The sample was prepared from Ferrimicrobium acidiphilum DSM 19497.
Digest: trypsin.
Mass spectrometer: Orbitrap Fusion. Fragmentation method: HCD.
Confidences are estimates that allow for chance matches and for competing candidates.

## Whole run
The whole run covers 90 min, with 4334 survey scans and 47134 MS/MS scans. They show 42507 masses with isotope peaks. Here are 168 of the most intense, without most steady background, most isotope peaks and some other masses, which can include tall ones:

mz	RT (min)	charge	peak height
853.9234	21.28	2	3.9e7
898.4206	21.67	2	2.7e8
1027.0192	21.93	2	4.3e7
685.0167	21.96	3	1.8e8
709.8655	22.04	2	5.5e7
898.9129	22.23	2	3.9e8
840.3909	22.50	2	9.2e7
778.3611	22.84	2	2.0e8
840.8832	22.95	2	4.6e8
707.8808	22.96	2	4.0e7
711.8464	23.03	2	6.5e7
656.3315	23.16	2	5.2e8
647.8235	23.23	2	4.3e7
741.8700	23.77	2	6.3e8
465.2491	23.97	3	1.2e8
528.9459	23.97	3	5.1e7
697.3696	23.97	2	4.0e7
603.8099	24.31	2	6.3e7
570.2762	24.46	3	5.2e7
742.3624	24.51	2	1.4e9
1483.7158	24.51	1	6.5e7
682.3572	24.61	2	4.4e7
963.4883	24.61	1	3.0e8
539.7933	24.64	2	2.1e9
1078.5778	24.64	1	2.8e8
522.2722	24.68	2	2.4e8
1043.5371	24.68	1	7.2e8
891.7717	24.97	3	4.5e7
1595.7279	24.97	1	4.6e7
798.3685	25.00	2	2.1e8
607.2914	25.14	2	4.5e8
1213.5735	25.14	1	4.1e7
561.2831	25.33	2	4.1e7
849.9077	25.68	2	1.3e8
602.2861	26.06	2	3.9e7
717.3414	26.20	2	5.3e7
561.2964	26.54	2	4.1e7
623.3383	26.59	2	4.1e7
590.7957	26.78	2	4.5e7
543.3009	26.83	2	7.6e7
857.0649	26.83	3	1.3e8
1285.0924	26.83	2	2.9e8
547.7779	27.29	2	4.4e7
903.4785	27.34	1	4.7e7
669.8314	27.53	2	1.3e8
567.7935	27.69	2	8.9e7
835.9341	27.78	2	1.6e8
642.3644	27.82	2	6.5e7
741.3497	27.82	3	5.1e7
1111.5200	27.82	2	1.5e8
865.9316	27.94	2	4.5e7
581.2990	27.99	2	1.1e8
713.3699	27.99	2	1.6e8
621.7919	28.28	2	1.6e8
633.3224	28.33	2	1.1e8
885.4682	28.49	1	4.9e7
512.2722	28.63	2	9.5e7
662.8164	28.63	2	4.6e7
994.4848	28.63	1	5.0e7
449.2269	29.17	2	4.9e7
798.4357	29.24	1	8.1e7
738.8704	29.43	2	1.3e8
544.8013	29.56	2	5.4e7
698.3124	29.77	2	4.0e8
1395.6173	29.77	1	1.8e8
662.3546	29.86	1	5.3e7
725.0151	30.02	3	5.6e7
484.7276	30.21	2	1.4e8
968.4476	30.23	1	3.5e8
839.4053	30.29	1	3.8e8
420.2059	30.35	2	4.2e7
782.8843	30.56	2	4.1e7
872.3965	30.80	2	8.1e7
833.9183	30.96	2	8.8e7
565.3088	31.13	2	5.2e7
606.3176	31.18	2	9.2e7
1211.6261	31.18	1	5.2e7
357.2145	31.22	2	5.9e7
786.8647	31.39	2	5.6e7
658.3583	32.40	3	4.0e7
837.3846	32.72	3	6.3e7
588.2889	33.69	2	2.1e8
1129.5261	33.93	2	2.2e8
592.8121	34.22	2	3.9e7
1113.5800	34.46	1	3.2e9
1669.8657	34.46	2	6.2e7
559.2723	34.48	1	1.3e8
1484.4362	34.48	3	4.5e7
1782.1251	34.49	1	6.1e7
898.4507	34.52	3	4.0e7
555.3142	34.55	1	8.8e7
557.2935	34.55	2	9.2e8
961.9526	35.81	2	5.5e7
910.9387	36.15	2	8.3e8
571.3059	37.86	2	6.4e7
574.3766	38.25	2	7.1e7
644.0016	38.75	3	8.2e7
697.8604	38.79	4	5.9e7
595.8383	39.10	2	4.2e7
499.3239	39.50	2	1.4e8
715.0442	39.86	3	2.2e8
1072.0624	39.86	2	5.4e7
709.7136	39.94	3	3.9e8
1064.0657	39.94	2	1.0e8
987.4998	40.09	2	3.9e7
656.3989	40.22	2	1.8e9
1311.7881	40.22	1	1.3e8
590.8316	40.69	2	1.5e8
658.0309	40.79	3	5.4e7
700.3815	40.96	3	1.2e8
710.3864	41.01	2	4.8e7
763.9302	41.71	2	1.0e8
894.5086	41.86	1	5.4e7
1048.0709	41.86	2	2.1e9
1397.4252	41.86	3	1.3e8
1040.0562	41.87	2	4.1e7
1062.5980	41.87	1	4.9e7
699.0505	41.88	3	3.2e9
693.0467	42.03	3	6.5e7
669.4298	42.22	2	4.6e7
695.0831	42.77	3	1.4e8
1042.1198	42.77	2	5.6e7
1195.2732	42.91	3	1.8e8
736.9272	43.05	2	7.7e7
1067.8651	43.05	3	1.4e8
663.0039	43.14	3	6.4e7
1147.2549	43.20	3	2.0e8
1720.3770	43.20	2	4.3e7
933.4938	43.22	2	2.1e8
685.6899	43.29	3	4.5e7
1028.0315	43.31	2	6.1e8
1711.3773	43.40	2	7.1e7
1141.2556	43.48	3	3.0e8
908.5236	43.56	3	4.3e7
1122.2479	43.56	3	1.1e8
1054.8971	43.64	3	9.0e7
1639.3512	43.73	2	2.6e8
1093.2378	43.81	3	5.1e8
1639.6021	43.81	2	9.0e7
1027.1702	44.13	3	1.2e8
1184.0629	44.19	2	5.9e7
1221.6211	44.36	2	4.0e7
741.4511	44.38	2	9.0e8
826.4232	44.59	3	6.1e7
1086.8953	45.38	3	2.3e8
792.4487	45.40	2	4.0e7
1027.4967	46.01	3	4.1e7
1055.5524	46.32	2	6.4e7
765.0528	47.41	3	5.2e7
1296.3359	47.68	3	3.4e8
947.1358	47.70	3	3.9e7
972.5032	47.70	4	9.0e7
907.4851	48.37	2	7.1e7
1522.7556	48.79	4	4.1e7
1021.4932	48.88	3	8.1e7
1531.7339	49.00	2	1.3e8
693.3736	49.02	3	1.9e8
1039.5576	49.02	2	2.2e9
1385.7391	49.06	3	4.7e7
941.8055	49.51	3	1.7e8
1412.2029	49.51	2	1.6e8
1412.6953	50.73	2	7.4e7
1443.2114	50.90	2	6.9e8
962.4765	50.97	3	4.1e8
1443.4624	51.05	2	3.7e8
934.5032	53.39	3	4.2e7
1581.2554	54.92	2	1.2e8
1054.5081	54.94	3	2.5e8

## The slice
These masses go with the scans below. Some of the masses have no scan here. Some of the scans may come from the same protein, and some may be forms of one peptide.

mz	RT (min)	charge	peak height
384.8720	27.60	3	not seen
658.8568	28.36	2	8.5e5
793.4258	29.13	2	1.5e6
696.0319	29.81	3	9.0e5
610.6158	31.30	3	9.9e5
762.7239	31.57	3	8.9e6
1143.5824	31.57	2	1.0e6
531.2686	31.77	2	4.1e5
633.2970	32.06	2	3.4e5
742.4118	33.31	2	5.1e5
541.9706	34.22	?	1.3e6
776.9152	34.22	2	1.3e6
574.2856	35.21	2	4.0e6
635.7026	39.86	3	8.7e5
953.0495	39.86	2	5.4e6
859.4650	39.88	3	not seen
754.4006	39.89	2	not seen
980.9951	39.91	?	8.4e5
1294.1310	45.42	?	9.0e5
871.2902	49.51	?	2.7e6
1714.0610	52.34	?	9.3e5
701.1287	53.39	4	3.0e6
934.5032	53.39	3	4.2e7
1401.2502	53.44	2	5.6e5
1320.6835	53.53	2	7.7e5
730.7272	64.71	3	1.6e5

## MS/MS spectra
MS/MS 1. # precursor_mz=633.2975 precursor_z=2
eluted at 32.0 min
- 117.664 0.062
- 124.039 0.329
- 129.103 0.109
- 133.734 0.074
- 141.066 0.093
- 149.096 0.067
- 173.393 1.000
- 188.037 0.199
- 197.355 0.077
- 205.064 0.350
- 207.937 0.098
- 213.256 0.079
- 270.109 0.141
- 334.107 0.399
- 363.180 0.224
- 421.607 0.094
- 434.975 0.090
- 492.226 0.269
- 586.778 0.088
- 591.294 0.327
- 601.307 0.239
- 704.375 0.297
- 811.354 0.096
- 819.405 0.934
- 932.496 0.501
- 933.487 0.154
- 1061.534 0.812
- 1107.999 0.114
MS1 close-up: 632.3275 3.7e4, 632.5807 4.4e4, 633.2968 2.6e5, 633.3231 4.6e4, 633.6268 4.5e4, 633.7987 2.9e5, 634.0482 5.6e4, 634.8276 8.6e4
Annotation:
y3 +GMR	363.180
y4 +E	492.226
y5 +V	591.294
y6 +L	704.375
y7 +D	819.405
y8 +I	932.496
y9 +E	1061.534
b2 +GM[+15.9949]	205.064
b3 +E	334.107
b2-CH4SO	141.066
b3-CH4SO	270.109
Potential peptides:
  GM[+15.9949]EIDLVEGMR | very strong, 99%
From: Chaperonin GroEL (groL2, A0A0D8FWT3)

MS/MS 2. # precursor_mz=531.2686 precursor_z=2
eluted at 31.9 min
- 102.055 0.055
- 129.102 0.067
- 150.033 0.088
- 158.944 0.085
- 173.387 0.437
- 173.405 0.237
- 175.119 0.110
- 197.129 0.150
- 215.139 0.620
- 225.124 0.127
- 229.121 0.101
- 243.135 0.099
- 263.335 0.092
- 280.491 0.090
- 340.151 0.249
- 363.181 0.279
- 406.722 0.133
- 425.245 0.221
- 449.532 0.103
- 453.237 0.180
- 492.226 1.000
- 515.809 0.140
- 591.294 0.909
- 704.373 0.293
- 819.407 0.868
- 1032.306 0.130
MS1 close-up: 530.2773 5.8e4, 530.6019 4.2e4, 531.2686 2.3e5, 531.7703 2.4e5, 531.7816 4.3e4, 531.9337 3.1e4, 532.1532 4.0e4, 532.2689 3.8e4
Relative to scan 1, this peptide measures about 204.06 Da lighter. Recurring here: scan 1's y3, y4, y5, y6 and y7.
Annotation:
y1 +R	175.119
y3 +GM	363.181
y4 +E	492.226
y5 +V	591.294
y6 +L	704.373
y7 +D	819.407
b2 +EI	243.135
b2-H2O	225.124
b3-H2O	340.151
b4-H2O	453.237
a1	102.055
a2	215.139
ID internal	229.121
Potential peptides:
  EIDLVEGMR | very strong, 99%
From: Chaperonin GroEL (groL2, A0A0D8FWT3)

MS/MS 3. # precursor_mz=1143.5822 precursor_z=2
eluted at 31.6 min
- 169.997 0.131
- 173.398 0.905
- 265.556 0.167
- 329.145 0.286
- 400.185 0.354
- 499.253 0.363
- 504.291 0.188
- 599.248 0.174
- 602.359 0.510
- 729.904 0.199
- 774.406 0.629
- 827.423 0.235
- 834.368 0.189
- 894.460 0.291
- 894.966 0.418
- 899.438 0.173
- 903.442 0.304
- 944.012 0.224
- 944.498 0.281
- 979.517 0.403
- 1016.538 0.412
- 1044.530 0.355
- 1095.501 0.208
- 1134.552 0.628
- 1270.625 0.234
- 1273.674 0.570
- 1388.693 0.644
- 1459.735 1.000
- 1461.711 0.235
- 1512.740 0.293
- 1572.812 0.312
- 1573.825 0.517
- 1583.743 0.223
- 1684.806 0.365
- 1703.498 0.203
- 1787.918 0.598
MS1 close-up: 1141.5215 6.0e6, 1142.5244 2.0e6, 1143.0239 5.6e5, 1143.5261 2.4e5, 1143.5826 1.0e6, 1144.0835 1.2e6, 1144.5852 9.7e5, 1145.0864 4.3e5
Annotation:
y6	602.359
y8 +GD	774.406
y9 +E	903.442
y10 +L	1016.538
y12 +KQ[+0.9840]	1273.674
y13 +D	1388.693
y14 +A	1459.735
y15 +L	1572.812
y17 +SQ	1787.918
y17²⁺	894.460
y18²⁺ +V	944.012
y19²⁺ +A	979.517
b3 +AQE	329.145
b4 +A	400.185
b5 +V	499.253
b8 +SQL	827.423
b12	1270.625
b14 +LE	1512.740
b16 +GD	1684.806
y17²⁺ iso1	894.966
y15 iso1	1573.825
Potential peptides:
  AQEAVSQLADKQ[+0.9840]LEGDVATGVR | very strong, 99%
From: Chaperonin GroEL (groL2, A0A0D8FWT3)

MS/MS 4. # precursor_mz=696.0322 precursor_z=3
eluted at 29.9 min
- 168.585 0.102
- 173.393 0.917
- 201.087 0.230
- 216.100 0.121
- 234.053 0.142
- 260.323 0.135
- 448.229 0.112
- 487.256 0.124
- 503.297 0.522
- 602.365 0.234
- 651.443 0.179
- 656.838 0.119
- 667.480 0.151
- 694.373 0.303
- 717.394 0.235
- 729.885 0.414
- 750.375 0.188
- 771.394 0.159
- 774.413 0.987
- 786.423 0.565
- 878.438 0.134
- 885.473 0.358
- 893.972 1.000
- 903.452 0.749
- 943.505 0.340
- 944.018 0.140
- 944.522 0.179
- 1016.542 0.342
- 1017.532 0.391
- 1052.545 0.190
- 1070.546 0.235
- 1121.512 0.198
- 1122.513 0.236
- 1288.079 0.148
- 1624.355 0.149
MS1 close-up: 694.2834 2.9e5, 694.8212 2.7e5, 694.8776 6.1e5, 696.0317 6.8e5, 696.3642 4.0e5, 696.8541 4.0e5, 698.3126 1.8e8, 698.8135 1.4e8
Compared with scan 3, this peptide measures about 200.08 Da lighter. The peaks in common include scan 3's y6, y8, y9 and y10. Moved by the same mass: scan 3's b12 to 1070.546 (b10 here).
Annotation:
y5	503.297
y6 +V	602.365
y7 +D	717.394
y8 +G	774.413
y9 +E	903.452
y10 +L	1016.542
y13²⁺ +DKQ	694.373
y14²⁺ +A	729.885
y15²⁺ +L	786.423
y17²⁺ +SQ	893.972
y18²⁺ +V	943.505
b2 +EA	201.087
b10	1070.546
b12²⁺ +LE	656.838
b17²⁺	878.438
b10-H2O	1052.545
SQ internal	216.100
Potential peptides:
  EAVSQLADKQLEGDVATGVR | very strong, 99%
From: Chaperonin GroEL (groL2, A0A0D8FWT3)

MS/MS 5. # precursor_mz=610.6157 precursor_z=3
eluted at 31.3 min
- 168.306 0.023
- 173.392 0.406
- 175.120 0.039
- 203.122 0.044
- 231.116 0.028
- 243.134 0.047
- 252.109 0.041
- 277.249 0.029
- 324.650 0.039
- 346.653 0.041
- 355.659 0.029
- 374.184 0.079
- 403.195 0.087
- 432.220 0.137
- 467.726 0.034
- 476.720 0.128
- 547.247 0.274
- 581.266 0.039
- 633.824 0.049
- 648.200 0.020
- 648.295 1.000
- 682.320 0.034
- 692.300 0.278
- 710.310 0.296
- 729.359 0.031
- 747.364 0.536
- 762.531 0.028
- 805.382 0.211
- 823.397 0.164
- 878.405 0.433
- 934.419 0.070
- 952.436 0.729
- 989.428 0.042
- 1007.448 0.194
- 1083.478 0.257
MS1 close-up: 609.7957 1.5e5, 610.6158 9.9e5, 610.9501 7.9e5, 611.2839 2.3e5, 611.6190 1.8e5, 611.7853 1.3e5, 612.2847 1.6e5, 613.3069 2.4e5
Annotation:
y1 +R	175.120
y3 +QE	432.220
y4 +D	547.247
y5 +T	648.295
y5²⁺	324.650
y6 +V	747.364
y6²⁺	374.184
y7 +M	878.405
y8 +E	1007.448
b2 +NH	252.109
b6	710.310
b6²⁺	355.659
b7 +L	823.397
b8 +E	952.436
b8²⁺	476.720
b9 +M	1083.478
y6-H2O	729.359
y8-H2O	989.428
b6-H2O	692.300
b6-H2O²⁺	346.653
b7-H2O	805.382
b7-H2O²⁺	403.195
b8-H2O	934.419
a6	682.320
MV-CO internal	203.122
MV internal	231.116
EL internal	243.134
Potential peptides:
  NHDELTLEMVTDQER | very strong, 98%
From: maltose alpha-D-glucosyltransferase (treS, A0A0D8FYM6)

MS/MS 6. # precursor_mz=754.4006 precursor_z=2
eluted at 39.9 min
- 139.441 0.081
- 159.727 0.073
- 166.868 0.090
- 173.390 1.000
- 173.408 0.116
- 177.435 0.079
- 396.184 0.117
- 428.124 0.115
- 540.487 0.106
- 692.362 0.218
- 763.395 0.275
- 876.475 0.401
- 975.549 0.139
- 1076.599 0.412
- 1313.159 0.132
Annotation:
y5	692.362
y6 +A	763.395
y7 +L	876.475
y8 +V	975.549
y9 +T	1076.599
Potential peptides:
  GTTTATVLAWTMVR | strong, 90%
From: Chaperonin GroEL (groL2, A0A0D8FWT3)

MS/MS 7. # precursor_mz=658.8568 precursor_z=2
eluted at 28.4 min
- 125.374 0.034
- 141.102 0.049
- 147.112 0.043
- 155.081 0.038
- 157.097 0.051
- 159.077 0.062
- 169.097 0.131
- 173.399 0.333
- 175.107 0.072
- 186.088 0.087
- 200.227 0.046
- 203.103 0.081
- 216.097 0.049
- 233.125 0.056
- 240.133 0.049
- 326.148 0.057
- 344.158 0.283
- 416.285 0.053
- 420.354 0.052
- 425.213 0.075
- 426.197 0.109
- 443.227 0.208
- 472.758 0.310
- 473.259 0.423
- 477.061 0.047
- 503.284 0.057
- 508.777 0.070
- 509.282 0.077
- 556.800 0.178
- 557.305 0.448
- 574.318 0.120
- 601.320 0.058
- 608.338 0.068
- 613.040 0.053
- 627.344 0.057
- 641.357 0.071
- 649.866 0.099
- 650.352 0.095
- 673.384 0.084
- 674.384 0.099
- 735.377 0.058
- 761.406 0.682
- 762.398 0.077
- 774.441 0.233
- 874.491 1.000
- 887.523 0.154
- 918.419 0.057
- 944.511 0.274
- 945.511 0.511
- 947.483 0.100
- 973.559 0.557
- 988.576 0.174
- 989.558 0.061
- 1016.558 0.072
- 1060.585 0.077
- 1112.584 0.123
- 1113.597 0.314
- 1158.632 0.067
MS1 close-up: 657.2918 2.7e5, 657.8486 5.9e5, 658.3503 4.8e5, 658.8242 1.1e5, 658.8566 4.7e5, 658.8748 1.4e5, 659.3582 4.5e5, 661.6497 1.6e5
Annotation:
y1 +K	147.112
y4 +VGL	416.285
y6 +EE	674.384
y7 +S	761.406
y8 +I	874.491
y9 +V	973.559
y11 +GQ	1158.632
y12²⁺ +G	608.338
b2 +TG	159.077
b3 +G	216.097
b4 +Q	344.158
b5 +V	443.227
b4-H2O	326.148
b5-H2O	425.213
b5-NH3	426.197
p-NH3²⁺	650.352
Potential peptides:
  TGGQVISEEVGLK | very strong, 99%
From: Chaperonin GroEL (groL2, A0A0D8FWT3)

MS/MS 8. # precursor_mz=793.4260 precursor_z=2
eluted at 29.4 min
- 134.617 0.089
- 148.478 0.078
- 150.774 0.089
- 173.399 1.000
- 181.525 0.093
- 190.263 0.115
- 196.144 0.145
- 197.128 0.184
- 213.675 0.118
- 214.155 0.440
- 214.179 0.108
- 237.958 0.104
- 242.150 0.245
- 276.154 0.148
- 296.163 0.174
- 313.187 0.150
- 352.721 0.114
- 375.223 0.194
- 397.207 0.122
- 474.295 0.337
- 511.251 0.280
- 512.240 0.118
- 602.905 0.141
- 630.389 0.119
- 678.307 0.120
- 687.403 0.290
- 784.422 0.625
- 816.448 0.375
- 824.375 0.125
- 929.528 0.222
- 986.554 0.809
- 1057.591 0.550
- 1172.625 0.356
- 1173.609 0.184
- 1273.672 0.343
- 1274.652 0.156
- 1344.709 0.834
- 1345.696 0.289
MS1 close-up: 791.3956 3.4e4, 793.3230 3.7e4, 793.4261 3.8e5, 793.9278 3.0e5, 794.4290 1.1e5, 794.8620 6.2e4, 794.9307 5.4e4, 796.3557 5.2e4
Annotation:
y2 +EK	276.154
y3 +V	375.223
y4 +V	474.295
y6 +GV	630.389
y7 +G	687.403
y8 +E	816.448
y9 +L	929.528
y10 +G	986.554
y11 +A	1057.591
y12 +N[+0.9840]	1172.625
y13 +T	1273.672
y14 +A	1344.709
b2 +QI	242.150
b3 +A	313.187
b3-NH3	296.163
b4-NH3	397.207
b5-H2O	511.251
b5-NH3	512.240
a2	214.155
p-H2O²⁺	784.422
Potential peptides:
  QIATN[+0.9840]AGLEGGVVVEK | very strong, 99%
From: Chaperonin GroEL (groL2, A0A0D8FWT3)

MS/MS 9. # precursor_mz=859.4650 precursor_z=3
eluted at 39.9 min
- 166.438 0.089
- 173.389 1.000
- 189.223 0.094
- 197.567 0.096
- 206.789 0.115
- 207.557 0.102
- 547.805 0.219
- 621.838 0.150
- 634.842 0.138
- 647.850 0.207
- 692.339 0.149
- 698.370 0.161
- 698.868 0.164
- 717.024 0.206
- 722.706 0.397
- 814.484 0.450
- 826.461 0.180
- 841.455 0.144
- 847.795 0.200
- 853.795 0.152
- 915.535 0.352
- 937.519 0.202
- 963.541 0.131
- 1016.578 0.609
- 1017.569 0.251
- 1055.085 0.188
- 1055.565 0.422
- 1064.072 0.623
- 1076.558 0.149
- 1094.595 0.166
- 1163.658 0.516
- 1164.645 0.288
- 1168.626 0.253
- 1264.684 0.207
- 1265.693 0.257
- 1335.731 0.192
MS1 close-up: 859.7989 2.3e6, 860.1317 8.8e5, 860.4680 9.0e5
Annotation:
y7	814.484
y8 +T	915.535
y9 +T	1016.578
y10 +F	1163.658
y11 +T	1264.684
y12 +A	1335.731
b8	841.455
b9-NH3	937.519
b11-H2O	1094.595
b11-H2O²⁺	547.805
b13-H2O²⁺	647.850
b14-H2O²⁺	698.370
b14-NH3²⁺	698.868
p-NH3³⁺	853.795
y11 iso1	1265.693
Potential peptides:
  QLGGM[+15.9949]KPIIGTEATFTTPWLTAVK | strong, 90%
From: Receptor family ligand binding region (FEAC_17160, A0A0D8FU55)

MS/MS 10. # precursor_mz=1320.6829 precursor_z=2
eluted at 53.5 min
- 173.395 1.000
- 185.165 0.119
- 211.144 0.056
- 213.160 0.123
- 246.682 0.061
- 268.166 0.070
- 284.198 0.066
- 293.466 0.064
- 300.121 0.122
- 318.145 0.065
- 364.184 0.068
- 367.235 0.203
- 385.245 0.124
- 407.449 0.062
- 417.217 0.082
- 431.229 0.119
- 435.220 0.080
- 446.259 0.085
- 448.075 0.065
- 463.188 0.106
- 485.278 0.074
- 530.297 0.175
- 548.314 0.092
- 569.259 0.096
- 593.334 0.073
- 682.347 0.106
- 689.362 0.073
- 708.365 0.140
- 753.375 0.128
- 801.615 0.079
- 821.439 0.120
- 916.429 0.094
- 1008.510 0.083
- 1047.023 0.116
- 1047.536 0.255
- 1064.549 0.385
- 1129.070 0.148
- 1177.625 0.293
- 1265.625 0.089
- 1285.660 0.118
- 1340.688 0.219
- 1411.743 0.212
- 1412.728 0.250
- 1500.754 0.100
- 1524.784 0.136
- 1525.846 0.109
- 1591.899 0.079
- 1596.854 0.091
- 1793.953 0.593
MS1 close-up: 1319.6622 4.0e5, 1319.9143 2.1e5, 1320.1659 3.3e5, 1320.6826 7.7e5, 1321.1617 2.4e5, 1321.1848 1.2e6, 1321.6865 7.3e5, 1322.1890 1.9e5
Annotation:
y4	446.259
y5 +F	593.334
y6 +D	708.365
y7 +I	821.439
y9 +GW	1064.549
y10 +L	1177.625
y11 +Y	1340.688
y12 +A	1411.743
y13 +L	1524.784
y16 +PTA	1793.953
y19²⁺ +PSD	1047.023
b2 +VL	213.160
b3 +A	284.198
b4 +T	385.245
b5 +Y	548.314
b4-H2O	367.235
b5-H2O	530.297
a2	185.165
PSD internal	300.121
PSDPTA internal	569.259
Potential peptides:
  VLATYPSDPTALAYLGWIDFN[+0.9840]LAK | strong, 90%
From: Cytochrome c-type biogenesis protein (ccmH, A0A0D8FSW8)

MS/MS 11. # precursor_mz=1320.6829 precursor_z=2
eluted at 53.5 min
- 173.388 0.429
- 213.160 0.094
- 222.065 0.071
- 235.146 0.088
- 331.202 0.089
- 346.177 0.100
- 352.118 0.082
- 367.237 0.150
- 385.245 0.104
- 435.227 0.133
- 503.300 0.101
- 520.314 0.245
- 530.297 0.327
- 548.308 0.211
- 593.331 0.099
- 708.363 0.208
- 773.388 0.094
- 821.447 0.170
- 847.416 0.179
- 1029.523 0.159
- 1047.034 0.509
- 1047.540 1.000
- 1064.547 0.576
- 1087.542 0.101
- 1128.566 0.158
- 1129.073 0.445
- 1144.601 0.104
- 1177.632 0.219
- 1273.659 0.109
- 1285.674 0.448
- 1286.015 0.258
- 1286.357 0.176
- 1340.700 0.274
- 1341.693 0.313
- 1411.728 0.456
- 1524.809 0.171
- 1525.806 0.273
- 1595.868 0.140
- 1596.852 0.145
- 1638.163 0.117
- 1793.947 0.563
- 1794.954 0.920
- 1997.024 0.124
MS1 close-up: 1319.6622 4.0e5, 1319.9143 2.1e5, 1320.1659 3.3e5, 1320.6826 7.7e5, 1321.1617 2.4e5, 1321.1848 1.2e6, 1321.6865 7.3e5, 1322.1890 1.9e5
Same precursor as scan 10 and at about the same time. The peaks in common include that scan's y7, y9, y10, y11, y12, y13, y16 and y19²⁺.
Annotation:
y5	593.331
y6 +D	708.363
y7 +I	821.447
y9 +GW	1064.547
y10 +L	1177.632
y11 +Y	1340.700
y12 +A	1411.728
y13 +L	1524.809
y14 +A	1595.868
y16 +PT	1793.947
y19²⁺ +PSD	1047.034
y20²⁺ +Y	1128.566
b2 +VL	213.160
b4 +AT	385.245
b5 +Y	548.308
b8 +PSD	847.416
b4-H2O	367.237
b5-H2O	530.297
a5	520.314
y19²⁺ iso1	1047.540
y11 iso1	1341.693
y13 iso1	1525.806
y16 iso1	1794.954
Potential peptides:
  VLATYPSDPTALAYLGWIDFN[+0.9840]LAK | strong, 85%
  other | very weak, 15%
From: Cytochrome c-type biogenesis protein (ccmH, A0A0D8FSW8)

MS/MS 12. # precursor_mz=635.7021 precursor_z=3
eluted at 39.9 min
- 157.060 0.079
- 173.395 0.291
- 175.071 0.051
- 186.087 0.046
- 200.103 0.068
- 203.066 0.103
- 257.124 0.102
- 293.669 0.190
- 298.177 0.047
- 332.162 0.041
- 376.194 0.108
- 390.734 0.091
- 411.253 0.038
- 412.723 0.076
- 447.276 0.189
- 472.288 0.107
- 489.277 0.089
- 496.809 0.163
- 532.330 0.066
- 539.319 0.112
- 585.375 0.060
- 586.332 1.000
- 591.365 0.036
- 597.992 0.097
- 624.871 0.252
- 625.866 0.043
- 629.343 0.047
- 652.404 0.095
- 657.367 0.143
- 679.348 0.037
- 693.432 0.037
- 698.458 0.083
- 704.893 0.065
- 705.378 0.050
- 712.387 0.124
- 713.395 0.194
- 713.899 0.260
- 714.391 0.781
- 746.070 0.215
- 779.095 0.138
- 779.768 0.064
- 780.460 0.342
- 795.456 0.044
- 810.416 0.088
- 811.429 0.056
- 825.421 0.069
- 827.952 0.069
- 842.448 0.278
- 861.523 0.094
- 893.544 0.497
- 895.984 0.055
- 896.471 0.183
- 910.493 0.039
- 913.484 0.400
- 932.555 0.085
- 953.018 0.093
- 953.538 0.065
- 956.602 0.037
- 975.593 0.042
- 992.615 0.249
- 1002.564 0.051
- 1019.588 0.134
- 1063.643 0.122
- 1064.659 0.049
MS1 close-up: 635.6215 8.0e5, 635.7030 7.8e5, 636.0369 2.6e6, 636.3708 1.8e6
Annotation:
y4	376.194
y5 +L	489.277
y6 +P	586.332
y6²⁺	293.669
y7 +A	657.367
y8 +G	714.391
y9 +Q	842.448
y10 +A	913.484
b3 +SPI	298.177
b5 +IQ	539.319
b6 +L	652.404
b7 +Q	780.460
b8 +L	893.544
b9 +V	992.615
b10 +A	1063.643
y9-NH3	825.421
y9-H2O²⁺	412.723
y16-H2O²⁺	795.456
b9-NH3	975.593
QG internal	186.087
AQ internal	200.103
AQG internal	257.124
PIIQLQ internal	693.432
Potential peptides:
  SPIIQLQLVAQGAPLGSGR | very strong, 98%
From: TIGR04255 family protein (FEAC_19840, A0A0D8FTJ7)

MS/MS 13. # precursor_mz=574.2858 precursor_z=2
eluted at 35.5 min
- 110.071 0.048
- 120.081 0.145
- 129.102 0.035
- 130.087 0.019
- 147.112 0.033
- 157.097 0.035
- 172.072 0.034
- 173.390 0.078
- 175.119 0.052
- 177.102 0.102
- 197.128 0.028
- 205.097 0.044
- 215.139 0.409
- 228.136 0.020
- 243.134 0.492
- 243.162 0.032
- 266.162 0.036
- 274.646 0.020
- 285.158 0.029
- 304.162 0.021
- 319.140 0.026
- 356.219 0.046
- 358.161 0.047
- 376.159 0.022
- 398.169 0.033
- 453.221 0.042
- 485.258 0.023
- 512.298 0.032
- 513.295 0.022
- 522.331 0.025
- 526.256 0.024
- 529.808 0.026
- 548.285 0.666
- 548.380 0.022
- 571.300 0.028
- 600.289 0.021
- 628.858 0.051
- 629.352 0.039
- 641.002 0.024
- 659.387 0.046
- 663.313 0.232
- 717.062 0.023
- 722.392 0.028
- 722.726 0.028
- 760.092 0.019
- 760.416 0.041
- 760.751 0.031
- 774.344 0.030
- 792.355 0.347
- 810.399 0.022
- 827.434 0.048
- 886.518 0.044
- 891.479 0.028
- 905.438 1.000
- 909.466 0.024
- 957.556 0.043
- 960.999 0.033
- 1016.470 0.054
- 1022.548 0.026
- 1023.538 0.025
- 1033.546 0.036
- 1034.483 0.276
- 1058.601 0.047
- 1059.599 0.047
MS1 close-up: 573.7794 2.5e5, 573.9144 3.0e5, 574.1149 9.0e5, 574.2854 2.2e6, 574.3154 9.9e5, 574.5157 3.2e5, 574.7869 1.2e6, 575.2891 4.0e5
Annotation:
y1 +R	175.119
y2 +E	304.162
y4 +PF	548.285
y4²⁺	274.646
y5 +D	663.313
y6 +E	792.355
y7 +L	905.438
y7²⁺	453.221
y8 +E	1034.483
b2 +IE	243.134
b3 +L	356.219
b4 +E	485.258
b5 +D	600.289
y6-H2O	774.344
y8-H2O	1016.470
a2	215.139
LED internal	358.161
imm(F)	120.081
Potential peptides:
  IELEDPFER | very strong, 99%
From: Chaperonin GroEL (groL2, A0A0D8FWT3)

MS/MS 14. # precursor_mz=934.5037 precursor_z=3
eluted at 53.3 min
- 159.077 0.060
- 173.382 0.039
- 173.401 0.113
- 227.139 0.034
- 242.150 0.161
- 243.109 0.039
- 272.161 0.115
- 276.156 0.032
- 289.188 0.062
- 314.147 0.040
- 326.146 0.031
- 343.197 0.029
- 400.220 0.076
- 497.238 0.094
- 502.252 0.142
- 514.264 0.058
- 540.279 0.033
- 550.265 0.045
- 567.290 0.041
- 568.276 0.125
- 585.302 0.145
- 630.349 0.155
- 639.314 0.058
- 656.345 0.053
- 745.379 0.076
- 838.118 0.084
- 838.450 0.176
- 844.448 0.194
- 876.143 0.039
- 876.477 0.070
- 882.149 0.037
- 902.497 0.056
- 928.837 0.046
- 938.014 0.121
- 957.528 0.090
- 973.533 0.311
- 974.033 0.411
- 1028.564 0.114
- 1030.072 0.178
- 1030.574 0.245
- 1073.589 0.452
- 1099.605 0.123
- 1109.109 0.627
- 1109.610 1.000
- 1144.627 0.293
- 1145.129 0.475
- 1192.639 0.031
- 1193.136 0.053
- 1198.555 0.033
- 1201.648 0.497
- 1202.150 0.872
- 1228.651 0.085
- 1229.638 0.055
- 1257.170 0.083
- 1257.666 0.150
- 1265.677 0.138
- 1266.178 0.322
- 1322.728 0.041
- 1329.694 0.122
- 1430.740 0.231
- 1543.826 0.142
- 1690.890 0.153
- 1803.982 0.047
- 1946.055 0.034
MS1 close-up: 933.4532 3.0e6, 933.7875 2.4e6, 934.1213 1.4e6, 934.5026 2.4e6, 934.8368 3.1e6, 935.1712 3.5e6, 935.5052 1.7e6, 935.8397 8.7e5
Annotation:
y2 +EK	276.156
y4 +PE	502.252
y5 +K	630.349
y6 +D	745.379
y7 +V	844.448
y8 +I	957.528
y9 +A	1028.564
y10 +A	1099.605
y11 +E	1228.651
y12 +T	1329.694
y13 +T	1430.740
y14 +L	1543.826
y15 +F	1690.890
y16 +L	1803.982
y16²⁺	902.497
y17²⁺ +A	938.014
y18 +A	1946.055
y18²⁺	973.533
y19²⁺ +I	1030.072
y20²⁺ +S	1073.589
y21²⁺ +A	1109.109
y22²⁺ +A	1144.627
y23²⁺ +N	1201.648
y24²⁺ +Q	1265.677
b2 +SA	159.077
b3 +L	272.161
b4 +Q	400.220
b5 +N	514.264
b6 +A	585.302
b7 +A	656.345
y23-H2O²⁺	1192.639
y23-NH3²⁺	1193.136
y24-NH3²⁺	1257.170
b5-NH3	497.238
b6-H2O	567.290
b6-NH3	568.276
b7-NH3	639.314
b9-H2O	838.450
p-NH3³⁺	928.837
LQ internal	242.150
QN internal	243.109
QNA internal	314.147
VDK internal	343.197
y18²⁺ iso1	974.033
y19²⁺ iso1	1030.574
y21²⁺ iso1	1109.610
y22²⁺ iso1	1145.129
y23²⁺ iso1	1202.150
y24-NH3²⁺ iso1	1257.666
y24²⁺ iso1	1266.178
Potential peptides:
  SALQNAASIAALFLTTEAAIVDKPEEK | very strong, 99%
From: Chaperonin GroEL (groL2, A0A0D8FWT3)

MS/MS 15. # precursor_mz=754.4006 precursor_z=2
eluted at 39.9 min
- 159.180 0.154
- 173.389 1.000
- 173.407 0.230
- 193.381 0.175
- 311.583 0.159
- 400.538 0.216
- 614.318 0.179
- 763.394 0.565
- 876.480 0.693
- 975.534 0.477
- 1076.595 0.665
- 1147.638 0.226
The same precursor as scan 6 and at about the same time. Recurring here: that scan's y6, y7 and y9.
Annotation:
y6	763.394
y7 +L	876.480
y9 +TV	1076.595
y10 +A	1147.638
b7-H2O	614.318
Potential peptides:
  GTTTATVLAWTMVR | strong, 90%
From: Chaperonin GroEL (groL2, A0A0D8FWT3)

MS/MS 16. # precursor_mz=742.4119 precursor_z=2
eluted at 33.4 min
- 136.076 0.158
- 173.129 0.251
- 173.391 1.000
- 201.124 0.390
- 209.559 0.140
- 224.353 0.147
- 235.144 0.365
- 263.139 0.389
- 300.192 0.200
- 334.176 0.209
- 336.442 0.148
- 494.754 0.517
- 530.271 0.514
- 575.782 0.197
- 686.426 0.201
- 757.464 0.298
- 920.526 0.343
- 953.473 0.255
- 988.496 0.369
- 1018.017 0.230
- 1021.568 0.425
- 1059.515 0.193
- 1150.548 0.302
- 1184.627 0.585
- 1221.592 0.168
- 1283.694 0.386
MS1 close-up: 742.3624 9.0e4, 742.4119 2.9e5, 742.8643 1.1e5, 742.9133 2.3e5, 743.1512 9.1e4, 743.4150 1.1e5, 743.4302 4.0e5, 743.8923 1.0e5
Annotation:
y7	686.426
y8 +A	757.464
y9 +Y	920.526
y10 +T	1021.568
y11 +Y	1184.627
y12 +V	1283.694
b2 +TV	201.124
b3 +V	300.192
a2	173.129
imm(Y)	136.076
Potential peptides:
  TVVYTYAQGVAALK | strong, 90%
From: Receptor family ligand binding region (FEAC_17160, A0A0D8FU55)

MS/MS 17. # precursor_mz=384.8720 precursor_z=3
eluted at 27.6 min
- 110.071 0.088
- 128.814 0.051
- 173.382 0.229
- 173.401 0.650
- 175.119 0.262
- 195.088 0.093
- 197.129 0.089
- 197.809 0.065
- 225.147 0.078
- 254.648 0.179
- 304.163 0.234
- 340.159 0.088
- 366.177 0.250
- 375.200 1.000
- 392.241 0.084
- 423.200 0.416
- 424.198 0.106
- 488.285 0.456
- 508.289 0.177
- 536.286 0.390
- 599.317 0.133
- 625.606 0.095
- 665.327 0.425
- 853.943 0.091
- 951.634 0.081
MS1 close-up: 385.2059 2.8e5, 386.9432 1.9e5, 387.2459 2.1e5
Annotation:
y1 +R	175.119
y2 +Q[+0.9840]	304.163
y3 +A	375.200
y4 +L	488.285
b3 +DLH	366.177
b4 +G	423.200
b5 +I	536.286
b6 +E	665.327
y5-H2O	599.317
a5	508.289
HG internal	195.088
imm(H)	110.071
Potential peptides:
  DLHGIELAQ[+0.9840]R | very strong, 99%
From: Phosphoribosylaminoimidazole-succinocarboxamide synthase (purC2, A0A0D8FVF3)

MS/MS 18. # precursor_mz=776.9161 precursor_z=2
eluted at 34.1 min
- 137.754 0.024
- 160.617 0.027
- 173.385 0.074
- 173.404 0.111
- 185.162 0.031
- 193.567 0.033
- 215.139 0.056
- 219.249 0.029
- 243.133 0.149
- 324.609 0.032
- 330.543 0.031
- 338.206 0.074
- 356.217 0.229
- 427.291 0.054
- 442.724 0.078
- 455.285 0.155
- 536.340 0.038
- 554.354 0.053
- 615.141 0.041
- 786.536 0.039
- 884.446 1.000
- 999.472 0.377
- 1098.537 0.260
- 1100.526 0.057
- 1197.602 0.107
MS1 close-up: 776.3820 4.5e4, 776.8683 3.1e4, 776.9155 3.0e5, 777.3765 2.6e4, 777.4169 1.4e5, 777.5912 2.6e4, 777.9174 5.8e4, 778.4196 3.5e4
Annotation:
y8	884.446
y8²⁺	442.724
y9 +D	999.472
y10 +V	1098.537
y11 +V	1197.602
b2 +EL	243.133
b3 +L	356.217
b4 +V	455.285
b5 +V	554.354
b3-H2O	338.206
b5-H2O	536.340
a2	215.139
a4	427.291
Potential peptides:
  ELLVVDPPEGESLR | strong, 90%
From: Octanoyltransferase LipM (lipM, A0A0D8FTP5)

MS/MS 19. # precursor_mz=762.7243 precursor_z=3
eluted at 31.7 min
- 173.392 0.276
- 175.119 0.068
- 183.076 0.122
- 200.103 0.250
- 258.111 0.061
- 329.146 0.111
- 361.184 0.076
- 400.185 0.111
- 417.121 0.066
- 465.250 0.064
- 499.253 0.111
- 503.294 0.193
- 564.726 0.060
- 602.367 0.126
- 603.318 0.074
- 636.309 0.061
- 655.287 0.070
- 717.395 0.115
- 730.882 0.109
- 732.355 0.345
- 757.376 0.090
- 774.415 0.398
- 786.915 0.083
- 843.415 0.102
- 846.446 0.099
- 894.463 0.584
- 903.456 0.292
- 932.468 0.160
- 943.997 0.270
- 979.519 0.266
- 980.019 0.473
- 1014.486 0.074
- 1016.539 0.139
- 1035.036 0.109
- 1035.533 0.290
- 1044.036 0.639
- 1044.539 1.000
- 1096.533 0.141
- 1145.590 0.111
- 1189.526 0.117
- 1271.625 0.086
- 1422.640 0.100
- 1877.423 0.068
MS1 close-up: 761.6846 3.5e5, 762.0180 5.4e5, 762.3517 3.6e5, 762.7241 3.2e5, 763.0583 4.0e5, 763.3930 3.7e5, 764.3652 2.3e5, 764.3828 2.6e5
The same neutral mass as scan 3, in a different charge state and at about the same time. The peaks in common include scan 3's b5, y6, y8, y9, y10, y17²⁺, y18²⁺ and y19²⁺.
Annotation:
y1 +R	175.119
y5	503.294
y6 +V	602.367
y7 +D	717.395
y8 +G	774.415
y9 +E	903.456
y10 +L	1016.539
y11 +Q[+0.9840]	1145.590
y15²⁺	786.915
y17²⁺ +SQ	894.463
y18²⁺ +V	943.997
y19²⁺ +A	979.519
y20²⁺ +E	1044.036
b2 +AQ	200.103
b3 +E	329.146
b4 +A	400.185
b5 +V	499.253
y8-NH3	757.376
y20-H2O²⁺	1035.036
y20-NH3²⁺	1035.533
b2-NH3	183.076
QE internal	258.111
y19²⁺ iso1	980.019
y20²⁺ iso1	1044.539
Potential peptides:
  AQEAVSQLADKQ[+0.9840]LEGDVATGVR | strong, 95%
From: Chaperonin GroEL (groL2, A0A0D8FWT3)

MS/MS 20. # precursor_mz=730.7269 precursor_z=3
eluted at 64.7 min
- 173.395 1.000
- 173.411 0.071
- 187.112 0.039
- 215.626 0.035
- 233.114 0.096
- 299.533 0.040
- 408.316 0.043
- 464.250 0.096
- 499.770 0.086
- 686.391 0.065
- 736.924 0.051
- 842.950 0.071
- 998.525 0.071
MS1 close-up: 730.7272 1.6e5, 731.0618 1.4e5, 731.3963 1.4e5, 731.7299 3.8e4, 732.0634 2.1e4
Annotation:
y2 +VD	233.114
b11	998.525
Potential peptides:
  SALQNAASIAALFLTTEAAIVD | weak, 60%
  other | weak, 40%
From: Chaperonin GroEL (groL2, A0A0D8FWT3), if the peptide is right

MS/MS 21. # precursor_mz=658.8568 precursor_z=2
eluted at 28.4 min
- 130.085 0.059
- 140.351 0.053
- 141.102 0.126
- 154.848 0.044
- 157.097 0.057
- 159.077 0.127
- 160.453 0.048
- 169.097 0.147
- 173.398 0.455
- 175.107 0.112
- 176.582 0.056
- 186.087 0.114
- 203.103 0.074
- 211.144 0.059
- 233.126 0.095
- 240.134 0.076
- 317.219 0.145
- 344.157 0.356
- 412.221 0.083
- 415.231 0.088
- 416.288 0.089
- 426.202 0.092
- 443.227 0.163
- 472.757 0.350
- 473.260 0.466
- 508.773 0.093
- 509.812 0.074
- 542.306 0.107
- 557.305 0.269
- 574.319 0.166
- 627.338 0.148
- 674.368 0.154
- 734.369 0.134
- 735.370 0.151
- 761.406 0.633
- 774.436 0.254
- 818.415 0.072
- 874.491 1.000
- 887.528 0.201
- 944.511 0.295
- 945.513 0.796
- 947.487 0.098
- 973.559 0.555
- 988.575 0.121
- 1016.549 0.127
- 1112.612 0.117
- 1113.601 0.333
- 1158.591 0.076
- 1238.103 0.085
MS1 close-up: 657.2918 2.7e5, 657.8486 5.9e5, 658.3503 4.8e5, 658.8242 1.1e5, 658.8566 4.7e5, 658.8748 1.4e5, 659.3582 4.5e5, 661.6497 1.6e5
Same precursor as scan 7 and at about the same time. The peaks in common include that scan's b2, b4, b5, y4, y6, y7, y8 and y9.
Annotation:
y3 +GLK	317.219
y4 +V	416.288
y6 +EE	674.368
y7 +S	761.406
y8 +I	874.491
y9 +V	973.559
b2 +TG	159.077
b4 +GQ	344.157
b5 +V	443.227
y1-NH3	130.085
y10-H2O²⁺	542.306
b5-NH3	426.202
a5	415.231
Potential peptides:
  TGGQVISEEVGLK | very strong, 99%
From: Chaperonin GroEL (groL2, A0A0D8FWT3)

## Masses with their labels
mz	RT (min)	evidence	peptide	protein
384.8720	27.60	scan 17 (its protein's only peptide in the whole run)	DLHGIELAQ[+0.9840]R	purC2 (rests on one peptide)
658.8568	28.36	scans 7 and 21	TGGQVISEEVGLK	groL2
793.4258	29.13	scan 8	QIATN[+0.9840]AGLEGGVVVEK	groL2
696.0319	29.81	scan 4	EAVSQLADKQLEGDVATGVR	groL2
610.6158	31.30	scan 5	NHDELTLEMVTDQER	treS
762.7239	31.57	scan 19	AQEAVSQLADKQ[+0.9840]LEGDVATGVR	groL2
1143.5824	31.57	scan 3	AQEAVSQLADKQ[+0.9840]LEGDVATGVR	groL2
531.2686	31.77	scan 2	EIDLVEGMR	groL2
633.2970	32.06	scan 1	GM[+15.9949]EIDLVEGMR	groL2
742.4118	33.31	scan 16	TVVYTYAQGVAALK	Receptor family ligand binding region (A0A0D8FU55)
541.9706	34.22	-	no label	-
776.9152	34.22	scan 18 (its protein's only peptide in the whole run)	ELLVVDPPEGESLR	lipM (rests on one peptide)
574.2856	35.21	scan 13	IELEDPFER	groL2
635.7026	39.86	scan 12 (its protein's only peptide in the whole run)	SPIIQLQLVAQGAPLGSGR	TIGR04255 family protein (A0A0D8FTJ7) (rests on one peptide)
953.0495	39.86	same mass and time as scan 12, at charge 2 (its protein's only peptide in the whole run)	SPIIQLQLVAQGAPLGSGR	TIGR04255 family protein (A0A0D8FTJ7) (rests on one peptide)
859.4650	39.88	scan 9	QLGGM[+15.9949]KPIIGTEATFTTPWLTAVK	Receptor family ligand binding region (A0A0D8FU55)
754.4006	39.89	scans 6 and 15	GTTTATVLAWTMVR	groL2
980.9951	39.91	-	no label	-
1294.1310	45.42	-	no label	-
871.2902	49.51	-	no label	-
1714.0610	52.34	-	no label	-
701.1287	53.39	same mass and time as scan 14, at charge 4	SALQNAASIAALFLTTEAAIVDKPEEK	groL2
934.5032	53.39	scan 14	SALQNAASIAALFLTTEAAIVDKPEEK	groL2
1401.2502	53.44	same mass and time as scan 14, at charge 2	SALQNAASIAALFLTTEAAIVDKPEEK	groL2
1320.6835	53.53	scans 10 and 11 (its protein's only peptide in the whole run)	VLATYPSDPTALAYLGWIDFN[+0.9840]LAK	ccmH (rests on one peptide)
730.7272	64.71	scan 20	SALQNAASIAALFLTTEAAIVD (uncertain)	groL2, if the peptide is right

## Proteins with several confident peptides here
- Scans 1, 2, 3, 4, 6, 7, 8, 13, 14, 15, 19 and 21: 9 peptides of Chaperonin GroEL (groL2, A0A0D8FWT3). These scans cover residues 59-67, 87-100, 182-192, 294-306, 420-441, 453-468 and 503-529 of its 541 residues. Scan 20 may belong here too.
- Scans 9 and 16: 2 peptides of Receptor family ligand binding region (FEAC_17160, A0A0D8FU55). These scans cover residues 252-275 and 368-381 of its 438 residues.